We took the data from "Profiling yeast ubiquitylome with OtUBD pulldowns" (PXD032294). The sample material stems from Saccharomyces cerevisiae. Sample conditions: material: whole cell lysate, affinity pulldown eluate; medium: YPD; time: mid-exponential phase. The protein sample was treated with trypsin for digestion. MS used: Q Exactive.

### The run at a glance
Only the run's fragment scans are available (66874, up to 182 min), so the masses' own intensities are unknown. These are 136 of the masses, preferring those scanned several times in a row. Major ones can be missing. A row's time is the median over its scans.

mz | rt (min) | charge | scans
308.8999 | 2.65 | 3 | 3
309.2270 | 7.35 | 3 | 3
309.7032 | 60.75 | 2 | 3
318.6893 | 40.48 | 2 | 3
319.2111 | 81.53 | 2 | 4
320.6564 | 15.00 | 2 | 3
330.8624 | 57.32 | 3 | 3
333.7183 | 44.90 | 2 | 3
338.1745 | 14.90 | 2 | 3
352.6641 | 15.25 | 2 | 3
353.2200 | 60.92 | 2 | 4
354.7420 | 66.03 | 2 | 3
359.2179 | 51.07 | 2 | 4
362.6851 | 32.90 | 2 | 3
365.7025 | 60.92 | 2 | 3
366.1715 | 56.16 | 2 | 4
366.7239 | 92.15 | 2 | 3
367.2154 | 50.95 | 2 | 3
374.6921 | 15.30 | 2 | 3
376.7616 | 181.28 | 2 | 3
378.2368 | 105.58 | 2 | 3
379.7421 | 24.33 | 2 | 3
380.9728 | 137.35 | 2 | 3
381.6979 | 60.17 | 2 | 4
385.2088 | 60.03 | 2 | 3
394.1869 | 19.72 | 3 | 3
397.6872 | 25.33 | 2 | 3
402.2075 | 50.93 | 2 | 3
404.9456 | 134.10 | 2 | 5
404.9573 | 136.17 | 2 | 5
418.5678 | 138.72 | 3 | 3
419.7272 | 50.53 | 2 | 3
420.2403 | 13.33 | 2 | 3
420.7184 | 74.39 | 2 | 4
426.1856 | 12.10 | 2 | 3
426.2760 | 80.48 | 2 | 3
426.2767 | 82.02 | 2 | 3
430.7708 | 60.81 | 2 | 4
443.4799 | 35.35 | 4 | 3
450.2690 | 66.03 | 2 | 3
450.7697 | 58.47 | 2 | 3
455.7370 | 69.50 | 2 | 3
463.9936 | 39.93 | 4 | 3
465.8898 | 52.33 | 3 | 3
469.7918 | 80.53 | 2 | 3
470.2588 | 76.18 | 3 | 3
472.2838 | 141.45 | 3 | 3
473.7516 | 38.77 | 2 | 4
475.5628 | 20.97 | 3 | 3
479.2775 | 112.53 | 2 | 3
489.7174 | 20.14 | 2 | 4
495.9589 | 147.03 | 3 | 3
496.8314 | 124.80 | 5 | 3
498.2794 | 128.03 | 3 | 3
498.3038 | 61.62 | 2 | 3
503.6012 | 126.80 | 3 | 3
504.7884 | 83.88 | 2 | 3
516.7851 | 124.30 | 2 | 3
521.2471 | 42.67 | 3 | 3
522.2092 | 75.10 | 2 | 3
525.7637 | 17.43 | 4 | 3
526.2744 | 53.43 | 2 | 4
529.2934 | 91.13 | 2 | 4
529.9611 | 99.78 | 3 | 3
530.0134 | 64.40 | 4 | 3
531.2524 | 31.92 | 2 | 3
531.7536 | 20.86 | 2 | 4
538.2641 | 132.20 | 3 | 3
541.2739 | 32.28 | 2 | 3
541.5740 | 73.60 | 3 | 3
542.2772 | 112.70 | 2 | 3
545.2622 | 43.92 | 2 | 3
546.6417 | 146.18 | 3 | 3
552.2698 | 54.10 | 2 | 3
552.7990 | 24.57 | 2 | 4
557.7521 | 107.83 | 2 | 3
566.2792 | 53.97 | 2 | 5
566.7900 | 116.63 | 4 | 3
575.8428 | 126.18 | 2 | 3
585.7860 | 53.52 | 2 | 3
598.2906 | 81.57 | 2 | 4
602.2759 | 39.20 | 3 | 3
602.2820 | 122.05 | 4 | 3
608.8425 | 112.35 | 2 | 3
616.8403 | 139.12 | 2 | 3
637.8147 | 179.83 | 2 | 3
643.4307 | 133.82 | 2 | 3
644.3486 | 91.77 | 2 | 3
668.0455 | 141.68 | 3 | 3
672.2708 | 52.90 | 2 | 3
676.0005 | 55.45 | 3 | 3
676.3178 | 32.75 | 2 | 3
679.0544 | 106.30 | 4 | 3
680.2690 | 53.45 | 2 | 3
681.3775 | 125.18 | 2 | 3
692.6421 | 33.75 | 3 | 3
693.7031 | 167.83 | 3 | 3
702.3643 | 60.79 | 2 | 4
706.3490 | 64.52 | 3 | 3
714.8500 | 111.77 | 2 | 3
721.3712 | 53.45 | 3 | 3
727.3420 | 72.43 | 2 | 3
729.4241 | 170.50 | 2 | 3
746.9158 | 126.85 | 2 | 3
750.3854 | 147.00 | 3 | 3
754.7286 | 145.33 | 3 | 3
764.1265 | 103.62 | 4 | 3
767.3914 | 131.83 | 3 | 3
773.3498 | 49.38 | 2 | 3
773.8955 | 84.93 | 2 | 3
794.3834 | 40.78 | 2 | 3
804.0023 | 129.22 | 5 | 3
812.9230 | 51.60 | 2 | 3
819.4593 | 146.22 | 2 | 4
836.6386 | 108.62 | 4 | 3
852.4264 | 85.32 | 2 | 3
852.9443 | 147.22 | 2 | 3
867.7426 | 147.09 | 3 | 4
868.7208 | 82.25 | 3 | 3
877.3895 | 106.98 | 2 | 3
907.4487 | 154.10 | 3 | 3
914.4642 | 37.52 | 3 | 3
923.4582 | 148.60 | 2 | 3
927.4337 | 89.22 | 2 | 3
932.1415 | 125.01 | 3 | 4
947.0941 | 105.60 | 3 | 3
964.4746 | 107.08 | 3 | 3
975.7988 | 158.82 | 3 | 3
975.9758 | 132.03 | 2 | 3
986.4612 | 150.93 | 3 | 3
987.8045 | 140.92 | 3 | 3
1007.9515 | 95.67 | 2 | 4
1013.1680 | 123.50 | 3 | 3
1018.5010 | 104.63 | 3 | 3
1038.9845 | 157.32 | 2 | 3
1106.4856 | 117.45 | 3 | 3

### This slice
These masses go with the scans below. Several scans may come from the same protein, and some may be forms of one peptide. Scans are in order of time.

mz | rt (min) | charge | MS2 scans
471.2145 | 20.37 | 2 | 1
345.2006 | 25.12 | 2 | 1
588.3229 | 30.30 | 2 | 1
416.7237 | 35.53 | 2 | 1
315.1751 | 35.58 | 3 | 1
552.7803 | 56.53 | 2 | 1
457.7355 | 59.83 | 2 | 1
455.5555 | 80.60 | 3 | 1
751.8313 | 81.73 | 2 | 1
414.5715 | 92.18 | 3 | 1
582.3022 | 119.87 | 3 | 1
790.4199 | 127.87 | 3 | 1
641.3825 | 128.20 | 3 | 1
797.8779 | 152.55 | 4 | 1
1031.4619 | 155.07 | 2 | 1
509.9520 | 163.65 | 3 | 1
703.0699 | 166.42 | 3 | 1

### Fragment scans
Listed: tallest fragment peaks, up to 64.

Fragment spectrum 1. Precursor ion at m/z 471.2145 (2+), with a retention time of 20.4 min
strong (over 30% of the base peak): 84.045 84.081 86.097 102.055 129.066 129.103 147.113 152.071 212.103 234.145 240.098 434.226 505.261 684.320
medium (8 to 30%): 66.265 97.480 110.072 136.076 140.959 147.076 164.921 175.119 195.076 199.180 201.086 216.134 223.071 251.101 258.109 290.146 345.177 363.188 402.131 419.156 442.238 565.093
Match: QESYEASK
Match probability: 70%
Other possibilities: QESYAESK [25%]
The peaks leave doubt about the order of one residue pair.
From: Alanine--tRNA ligase, mitochondrial (ALA1, P40825), if the peptide is right
Identified fragments, taking the likeliest candidate: 84.05: imm. E-H2O, 84.08: imm. K-NH3, 102.06: imm. E, 129.10: y1-H2O, 136.08: imm. Y, 147.11: y1, 216.13: y2-H2O, 234.15: y2, 240.10: b2-H2O, 258.11: b2, 290.15: y5-H2O²⁺, 434.23: y4, 684.32: y6

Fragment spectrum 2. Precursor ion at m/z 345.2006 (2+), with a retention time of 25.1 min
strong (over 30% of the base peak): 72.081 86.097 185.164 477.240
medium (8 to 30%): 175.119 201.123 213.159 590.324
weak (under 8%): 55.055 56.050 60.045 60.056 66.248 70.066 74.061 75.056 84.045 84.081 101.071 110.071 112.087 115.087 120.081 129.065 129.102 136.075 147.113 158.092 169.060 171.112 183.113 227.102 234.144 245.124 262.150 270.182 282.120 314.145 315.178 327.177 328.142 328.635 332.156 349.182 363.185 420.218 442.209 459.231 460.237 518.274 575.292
Match: VLGASSR
Match probability: 99%
From: Aspartate-semialdehyde dehydrogenase (HOM2, P13663)
Identified fragments: 60.05: imm. S, 72.08: imm. V, 86.10: imm. L/I, 101.07: internal GA-CO, 112.09: imm. R-NH3, 129.07: internal GA, 158.09: y1-NH3, 171.11: internal LG, 175.12: y1, 185.16: a2, 213.16: b2, 245.12: y2-NH3, 262.15: y2, 270.18: b3, 332.16: y3-NH3, 349.18: y3, 420.22: y4, 459.23: y5-H2O, 477.24: y5, 590.32: y6

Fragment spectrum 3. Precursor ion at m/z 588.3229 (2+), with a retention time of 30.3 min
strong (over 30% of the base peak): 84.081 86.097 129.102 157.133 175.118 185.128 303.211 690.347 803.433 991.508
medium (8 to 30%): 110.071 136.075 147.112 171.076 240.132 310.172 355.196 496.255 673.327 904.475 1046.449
Match: LASTIGSQDKR
Match probability: 99%
From: GTP-binding protein RHB1 (RHB1, P25378)
Identified fragments: 84.08: imm. K-NH3, 86.10: imm. L/I, 157.13: a2, 175.12: y1, 185.13: b2, 303.21: y2, 355.20: b4-H2O, 496.26: y9²⁺, 673.33: y6-NH3, 690.35: y6, 803.43: y7, 904.48: y8, 991.51: y9

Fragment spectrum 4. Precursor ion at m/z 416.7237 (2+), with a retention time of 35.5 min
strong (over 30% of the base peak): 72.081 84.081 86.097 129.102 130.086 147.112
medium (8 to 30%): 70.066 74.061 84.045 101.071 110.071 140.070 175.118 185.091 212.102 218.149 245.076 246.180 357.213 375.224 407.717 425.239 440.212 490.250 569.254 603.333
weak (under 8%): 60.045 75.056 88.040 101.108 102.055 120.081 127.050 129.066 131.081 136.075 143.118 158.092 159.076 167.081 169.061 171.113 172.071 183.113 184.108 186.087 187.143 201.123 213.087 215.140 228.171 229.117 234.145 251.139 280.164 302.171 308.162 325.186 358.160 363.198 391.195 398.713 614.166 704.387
Match: QTLDEVK
Match probability: 99%
From: Alanine--tRNA ligase, mitochondrial (ALA1, P40825)
Identified fragments: 72.08: imm. V, 74.06: imm. T, 84.05: imm. E-H2O, 84.08: imm. K-NH3, 86.10: imm. L/I, 88.04: imm. D, 101.07: a1, 101.11: imm. K, 102.06: imm. E, 129.10: y1-H2O, 130.09: y1-NH3, 147.11: y1, 187.14: internal TL-CO, 201.12: internal LD-CO, 212.10: b2-H2O, 213.09: b2-NH3, 215.14: internal TL, 228.17: y2-H2O, 229.12: internal LD, 245.08: internal DE, 246.18: y2, 302.17: y5²⁺, 325.19: b3-H2O, 357.21: y3-H2O, 358.16: internal LDE, 375.22: y3, 407.72: parent-H2O²⁺, 440.21: b4-H2O, 490.25: y4, 569.25: b5-H2O, 603.33: y5, 704.39: y6

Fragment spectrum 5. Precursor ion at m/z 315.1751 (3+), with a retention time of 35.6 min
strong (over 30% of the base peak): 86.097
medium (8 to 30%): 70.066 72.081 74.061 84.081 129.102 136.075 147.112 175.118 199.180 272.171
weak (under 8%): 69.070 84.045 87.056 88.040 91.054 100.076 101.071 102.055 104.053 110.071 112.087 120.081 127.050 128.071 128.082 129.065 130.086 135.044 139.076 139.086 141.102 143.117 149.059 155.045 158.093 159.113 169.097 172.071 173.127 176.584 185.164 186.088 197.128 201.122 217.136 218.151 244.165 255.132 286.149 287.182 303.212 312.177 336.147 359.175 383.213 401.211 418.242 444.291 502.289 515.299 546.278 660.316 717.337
Match: IIGNYAHR
Match probability: 99%
From: 1-phosphatidylinositol 3-phosphate 5-kinase FAB1 (FAB1, P34756)
Identified fragments: 86.10: imm. L/I, 87.06: imm. N, 110.07: imm. H, 112.09: imm. R-NH3, 136.08: imm. Y, 158.09: y1-NH3, 175.12: y1, 199.18: a2, 312.18: y2, 359.18: y6²⁺, 383.21: y3, 546.28: y4, 660.32: y5, 717.34: y6

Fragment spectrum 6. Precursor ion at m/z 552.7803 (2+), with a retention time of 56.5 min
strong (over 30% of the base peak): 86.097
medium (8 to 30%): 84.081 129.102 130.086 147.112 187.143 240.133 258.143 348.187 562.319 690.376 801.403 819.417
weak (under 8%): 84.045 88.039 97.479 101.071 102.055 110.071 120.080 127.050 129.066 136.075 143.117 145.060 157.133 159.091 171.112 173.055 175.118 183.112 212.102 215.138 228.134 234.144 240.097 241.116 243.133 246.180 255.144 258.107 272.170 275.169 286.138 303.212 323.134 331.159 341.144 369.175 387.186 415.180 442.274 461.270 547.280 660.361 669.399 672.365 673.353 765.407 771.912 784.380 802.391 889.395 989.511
Match: N(deam)GIEQTINSK
Match probability: 99%
From: Valine--tRNA ligase, mitochondrial (VAS1, P07806)
Identified fragments: 84.05: imm. E-H2O, 84.08: imm. K-NH3, 86.10: imm. L/I, 88.04: a1, 101.07: imm. Q, 102.06: imm. E, 129.10: y1-H2O, 130.09: y1-NH3, 143.12: internal GI-CO, 145.06: a2, 147.11: y1, 171.11: internal GI, 173.06: b2, 187.14: internal TI-CO, 215.14: internal TI, 228.13: internal IN, 234.14: y2, 240.10: internal EQ-H2O, 243.13: internal IE, 258.11: internal EQ, 258.14: a3, 286.14: b3, 331.16: y3-NH3, 348.19: y3, 387.19: a4, 415.18: b4, 461.27: y4, 562.32: y5, 672.37: y6-H2O, 673.35: y6-NH3, 690.38: y6, 801.40: y7-H2O, 802.39: y7-NH3, 819.42: y7

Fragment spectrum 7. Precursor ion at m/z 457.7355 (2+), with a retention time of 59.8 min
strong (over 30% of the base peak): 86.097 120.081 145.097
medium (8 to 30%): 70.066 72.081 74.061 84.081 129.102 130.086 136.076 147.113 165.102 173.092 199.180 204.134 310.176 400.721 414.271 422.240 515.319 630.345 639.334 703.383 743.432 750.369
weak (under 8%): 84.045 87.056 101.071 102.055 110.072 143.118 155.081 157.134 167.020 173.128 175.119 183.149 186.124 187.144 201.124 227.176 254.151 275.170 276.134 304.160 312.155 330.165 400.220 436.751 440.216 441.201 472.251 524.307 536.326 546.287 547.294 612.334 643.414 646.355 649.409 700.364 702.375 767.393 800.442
Match: FQDTLYK
Match probability: 85%
Other possibilities: anything else [15%]
From: Cytochrome b-c1 complex subunit 10, mitochondrial (QCR10, P37299)
Identified fragments: 74.06: imm. T, 84.05: imm. Q-NH3, 84.08: imm. K-NH3, 86.10: imm. L/I, 101.07: imm. Q, 120.08: imm. F, 129.10: y1-H2O, 130.09: y1-NH3, 136.08: imm. Y, 147.11: y1, 276.13: b2, 310.18: y2, 312.16: internal DTL-H2O, 330.17: internal DTL, 524.31: y4, 639.33: y5, 750.37: y6-NH3, 767.39: y6
Another precursor seems to contribute: TAIDTPLGK, 2+, precursor 458.26. Ions: 173.09: b2, 204.13: y2, 414.27: y4, 515.32: y5, 630.35: y6, 743.43: y7

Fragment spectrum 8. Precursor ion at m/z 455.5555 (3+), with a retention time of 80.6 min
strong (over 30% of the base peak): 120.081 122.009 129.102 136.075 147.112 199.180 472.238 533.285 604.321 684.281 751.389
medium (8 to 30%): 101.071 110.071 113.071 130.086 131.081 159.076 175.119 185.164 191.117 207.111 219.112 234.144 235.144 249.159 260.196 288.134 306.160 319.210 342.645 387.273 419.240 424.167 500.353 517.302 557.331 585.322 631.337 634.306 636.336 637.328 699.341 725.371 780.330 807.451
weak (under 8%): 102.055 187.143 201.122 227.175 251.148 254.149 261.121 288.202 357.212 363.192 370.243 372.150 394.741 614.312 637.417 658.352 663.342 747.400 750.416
Match: KVEDIC(mmts)NEQIK
Match probability: 99%
From: Alanine--tRNA ligase, mitochondrial (ALA1, P40825)
Identified fragments: 101.07: imm. Q, 102.06: imm. E, 129.10: y1-H2O, 130.09: y1-NH3, 147.11: y1, 260.20: y2, 357.21: b3, 370.24: y3-H2O, 472.24: b4, 557.33: a5, 585.32: b5, 614.31: y5-NH3, 631.34: y5, 780.33: y6
Another precursor seems to contribute: GTFANIMR, 2+, precursor 455.23. Ions: 159.08: b2, 175.12: y1, 306.16: y2, 419.24: y3, 533.29: y4, 604.32: y5, 751.39: y6

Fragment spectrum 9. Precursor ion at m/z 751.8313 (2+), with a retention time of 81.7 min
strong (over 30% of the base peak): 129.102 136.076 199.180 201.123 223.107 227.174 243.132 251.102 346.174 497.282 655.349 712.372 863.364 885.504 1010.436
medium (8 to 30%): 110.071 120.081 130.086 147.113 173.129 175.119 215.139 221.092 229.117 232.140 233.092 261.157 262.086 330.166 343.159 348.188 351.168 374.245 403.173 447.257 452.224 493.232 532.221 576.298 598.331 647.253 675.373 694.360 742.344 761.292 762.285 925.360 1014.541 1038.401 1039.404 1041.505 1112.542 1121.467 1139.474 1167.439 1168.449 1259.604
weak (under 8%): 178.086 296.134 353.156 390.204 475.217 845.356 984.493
Match: YSIEFC(triox)GGTHVNK
Match probability: 90%
From: Alanine--tRNA ligase, mitochondrial (ALA1, P40825)
Identified fragments: 110.07: imm. H, 120.08: imm. F, 129.10: y1-H2O, 130.09: y1-NH3, 136.08: imm. Y, 147.11: y1, 173.13: internal SI-CO, 201.12: internal SI, 215.14: internal IE-CO, 223.11: a2, 233.09: b2-H2O, 243.13: internal IE, 251.10: b2, 261.16: y2, 296.13: internal GTH, 330.17: internal SIE, 346.17: b3-H2O, 353.16: internal GGTH, 390.20: internal IEF, 452.22: internal THVN, 475.22: b4-H2O, 493.23: b4, 497.28: y4, 598.33: y5, 655.35: y6, 694.36: y7-H2O, 712.37: y7, 845.36: y8-H2O, 863.36: y8, 1010.44: y9, 1121.47: y10-H2O, 1139.47: y10

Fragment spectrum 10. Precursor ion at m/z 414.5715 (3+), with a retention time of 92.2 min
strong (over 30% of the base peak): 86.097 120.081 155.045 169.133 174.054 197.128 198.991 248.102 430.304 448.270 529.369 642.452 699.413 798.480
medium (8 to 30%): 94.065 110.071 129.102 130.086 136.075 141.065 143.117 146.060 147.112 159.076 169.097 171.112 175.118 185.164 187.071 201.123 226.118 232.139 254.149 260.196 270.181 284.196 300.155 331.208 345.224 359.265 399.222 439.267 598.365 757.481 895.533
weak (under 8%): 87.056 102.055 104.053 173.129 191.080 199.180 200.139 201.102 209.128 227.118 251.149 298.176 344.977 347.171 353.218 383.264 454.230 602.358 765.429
Match: no reliable match

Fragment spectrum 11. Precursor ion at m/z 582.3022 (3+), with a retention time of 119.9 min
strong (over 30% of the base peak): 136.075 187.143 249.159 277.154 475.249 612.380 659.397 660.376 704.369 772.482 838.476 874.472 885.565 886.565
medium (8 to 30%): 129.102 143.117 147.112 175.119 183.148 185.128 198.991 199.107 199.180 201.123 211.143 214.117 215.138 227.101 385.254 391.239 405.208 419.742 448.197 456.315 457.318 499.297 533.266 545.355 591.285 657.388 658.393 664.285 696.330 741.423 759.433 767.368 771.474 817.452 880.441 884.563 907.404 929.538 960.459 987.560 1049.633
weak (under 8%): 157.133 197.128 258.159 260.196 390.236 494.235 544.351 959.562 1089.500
Match: YFHSFPGAPELNPLR
Match probability: 90%
From: Transcriptional regulatory protein DEP1 (DEP1, P31385)
Identified fragments: 136.08: imm. Y, 175.12: y1, 385.25: y3, 419.74: y7²⁺, 448.20: b3, 499.30: y4, 612.38: y5, 664.29: b5-H2O, 741.42: y6, 838.48: y7, 907.40: b8

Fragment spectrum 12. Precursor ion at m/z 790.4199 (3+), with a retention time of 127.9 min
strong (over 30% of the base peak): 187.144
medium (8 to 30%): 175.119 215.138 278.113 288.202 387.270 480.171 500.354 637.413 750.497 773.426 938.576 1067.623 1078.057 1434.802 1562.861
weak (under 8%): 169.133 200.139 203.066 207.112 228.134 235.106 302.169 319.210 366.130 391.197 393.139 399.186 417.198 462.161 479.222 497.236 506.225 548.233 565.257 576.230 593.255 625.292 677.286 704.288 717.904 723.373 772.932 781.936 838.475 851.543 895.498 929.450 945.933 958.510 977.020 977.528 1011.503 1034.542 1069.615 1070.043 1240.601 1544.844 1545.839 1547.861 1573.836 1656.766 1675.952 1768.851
Match: unknown

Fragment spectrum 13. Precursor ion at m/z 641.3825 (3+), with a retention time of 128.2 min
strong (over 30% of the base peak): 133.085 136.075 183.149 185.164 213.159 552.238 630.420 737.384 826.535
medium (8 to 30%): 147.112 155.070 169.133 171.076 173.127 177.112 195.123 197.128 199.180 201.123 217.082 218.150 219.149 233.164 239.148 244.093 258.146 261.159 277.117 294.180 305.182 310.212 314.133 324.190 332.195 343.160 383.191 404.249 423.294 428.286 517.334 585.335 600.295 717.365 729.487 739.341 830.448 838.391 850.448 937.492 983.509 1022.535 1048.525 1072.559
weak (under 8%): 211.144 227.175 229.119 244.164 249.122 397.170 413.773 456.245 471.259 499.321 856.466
Match: LVDQLGKDNLPVILVGTK
Match probability: 99%
From: GTP-binding protein RHB1 (RHB1, P25378)
Identified fragments: 147.11: y1, 185.16: a2, 213.16: b2, 258.15: internal VGT, 305.18: y3, 310.21: internal LPV, 343.16: internal VDQ, 404.25: y4, 413.77: y8²⁺, 423.29: internal LPVI, 456.25: b4, 471.26: internal KDNL, 499.32: y5-H2O, 517.33: y5, 630.42: y6, 729.49: y7, 826.54: y8, 983.51: b9

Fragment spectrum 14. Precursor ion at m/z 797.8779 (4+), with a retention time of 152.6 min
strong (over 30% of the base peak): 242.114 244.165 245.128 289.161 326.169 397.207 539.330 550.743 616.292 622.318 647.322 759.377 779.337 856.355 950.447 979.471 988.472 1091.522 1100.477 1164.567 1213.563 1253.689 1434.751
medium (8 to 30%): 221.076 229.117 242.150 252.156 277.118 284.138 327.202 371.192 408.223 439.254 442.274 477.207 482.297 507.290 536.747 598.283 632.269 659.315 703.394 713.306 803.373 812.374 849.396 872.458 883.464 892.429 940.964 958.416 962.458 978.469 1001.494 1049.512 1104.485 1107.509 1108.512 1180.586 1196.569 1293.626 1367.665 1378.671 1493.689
Match: GPDSHSFQPFLPGSIQDDVYEIHDVNFK
Match probability: 99%
From: Dilute domain-containing protein YPR089W (YPR089W, O13585)
Identified fragments: 242.11: a3, 408.22: y3, 477.21: b9²⁺, 507.29: y4, 550.74: b10²⁺, 598.28: b11-H2O²⁺, 622.32: y5, 659.32: y17³⁺, 759.38: y6, 856.36: b8, 872.46: y7, 979.47: y17-H2O²⁺, 988.47: y17²⁺, 1001.49: y8, 1100.48: b10, 1164.57: y9, 1213.56: b11, 1378.67: y11, 1493.69: y12

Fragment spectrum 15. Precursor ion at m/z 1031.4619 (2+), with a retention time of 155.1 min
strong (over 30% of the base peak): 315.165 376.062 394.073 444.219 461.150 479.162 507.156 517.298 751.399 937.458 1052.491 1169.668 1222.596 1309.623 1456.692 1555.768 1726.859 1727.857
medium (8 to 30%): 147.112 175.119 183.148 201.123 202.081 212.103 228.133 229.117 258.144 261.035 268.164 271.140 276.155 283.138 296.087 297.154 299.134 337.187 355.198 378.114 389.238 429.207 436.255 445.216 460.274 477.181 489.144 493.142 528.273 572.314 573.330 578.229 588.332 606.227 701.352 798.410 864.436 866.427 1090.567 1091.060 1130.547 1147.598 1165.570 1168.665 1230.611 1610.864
Match: EC(mmts)DIVFSGLDADYAGAIEK
Match probability: 99%
From: Aspartate-semialdehyde dehydrogenase (HOM2, P13663)
Identified fragments: 147.11: y1, 201.12: internal DI-CO, 229.12: internal DI, 258.14: y2-H2O, 261.04: b2-H2O, 276.16: y2, 376.06: b3-H2O, 378.11: internal C(mmts)DI, 389.24: y3, 394.07: b3, 460.27: y4, 477.18: internal C(mmts)DIV, 479.16: a4, 489.14: b4-H2O, 507.16: b4, 517.30: y5, 578.23: a5, 588.33: y6, 606.23: b5, 751.40: y7, 866.43: y8, 937.46: y9, 1052.49: y10, 1165.57: y11, 1222.60: y12, 1309.62: y13, 1456.69: y14, 1555.77: y15

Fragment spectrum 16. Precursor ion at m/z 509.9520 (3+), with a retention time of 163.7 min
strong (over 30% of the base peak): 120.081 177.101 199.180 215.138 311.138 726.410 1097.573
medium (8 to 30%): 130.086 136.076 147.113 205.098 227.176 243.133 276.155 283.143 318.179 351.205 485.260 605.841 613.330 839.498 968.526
Match: GFIIEELLSHIEK
Match probability: 99%
From: Sister chromatid cohesion protein 2 (SCC2, Q04002)
Identified fragments: 120.08: imm. F, 130.09: y1-NH3, 147.11: y1, 177.10: a2, 199.18: internal II-CO, 205.10: b2, 215.14: internal IE-CO, 227.18: internal II, 243.13: internal IE, 276.16: y2, 318.18: b3, 485.26: internal IIEE, 605.84: y10²⁺, 613.33: y5, 726.41: y6, 839.50: y7, 968.53: y8, 1097.57: y9

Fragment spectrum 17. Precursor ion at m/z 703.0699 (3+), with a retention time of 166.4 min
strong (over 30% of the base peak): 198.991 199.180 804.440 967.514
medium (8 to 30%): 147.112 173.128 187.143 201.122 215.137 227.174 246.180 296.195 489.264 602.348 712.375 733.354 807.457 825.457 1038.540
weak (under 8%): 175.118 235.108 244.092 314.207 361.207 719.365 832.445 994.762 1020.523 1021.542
Match: LISLIDSTLLAYTTIQDVK
Match probability: 99%
From: Dilute domain-containing protein YPR089W (YPR089W, O13585)
Identified fragments: 147.11: y1, 173.13: internal IS-CO, 187.14: internal TL-CO, 199.18: a2, 201.12: internal IS, 215.14: internal TL, 227.17: b2, 235.11: internal AY, 244.09: internal QD, 246.18: y2, 296.20: b3-H2O, 314.21: b3, 361.21: y3, 489.26: y4, 602.35: y5, 804.44: y7, 832.45: y15-NH3²⁺, 1020.52: y9-H2O, 1038.54: y9

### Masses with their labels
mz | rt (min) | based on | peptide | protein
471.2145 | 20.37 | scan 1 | QESYEASK (uncertain) | ALA1, if the peptide is right
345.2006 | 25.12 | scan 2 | VLGASSR | HOM2
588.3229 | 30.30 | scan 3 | LASTIGSQDKR | RHB1
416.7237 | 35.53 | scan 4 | QTLDEVK | ALA1
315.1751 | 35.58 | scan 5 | IIGNYAHR | FAB1
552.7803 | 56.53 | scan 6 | N(deam)GIEQTINSK | VAS1
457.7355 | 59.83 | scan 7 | FQDTLYK | QCR10
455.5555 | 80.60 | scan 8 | KVEDIC(mmts)NEQIK | ALA1
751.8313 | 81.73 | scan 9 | YSIEFC(triox)GGTHVNK | ALA1
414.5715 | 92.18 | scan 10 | unknown | -
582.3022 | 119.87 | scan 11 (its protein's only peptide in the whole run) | YFHSFPGAPELNPLR | DEP1 (rests on one peptide)
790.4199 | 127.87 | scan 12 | unknown | -
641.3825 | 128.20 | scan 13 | LVDQLGKDNLPVILVGTK | RHB1
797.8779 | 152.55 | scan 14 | GPDSHSFQPFLPGSIQDDVYEIHDVNFK | YPR089W
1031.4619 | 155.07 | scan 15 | EC(mmts)DIVFSGLDADYAGAIEK | HOM2
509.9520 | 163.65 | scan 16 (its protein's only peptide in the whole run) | GFIIEELLSHIEK | SCC2 (rests on one peptide)
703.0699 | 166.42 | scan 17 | LISLIDSTLLAYTTIQDVK | YPR089W

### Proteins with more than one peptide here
- Scans 2 and 15: 2 peptides of Aspartate-semialdehyde dehydrogenase (HOM2, P13663). These scans cover residues 34-40 and 77-95 of its 365 residues.
- Scans 3 and 13: 2 peptides of GTP-binding protein RHB1 (RHB1, P25378). These scans cover residues 113-130 and 152-162 of its 209 residues.
- Scans 4, 8 and 9: 3 peptides of Alanine--tRNA ligase, mitochondrial (ALA1, P40825). These scans cover residues 672-682, 739-751 and 856-862 of its 983 residues. Scan 1 may belong here too.
- Scans 14 and 17: 2 peptides of Dilute domain-containing protein YPR089W (YPR089W, O13585). These scans cover residues 414-432 and 778-805 of its 888 residues.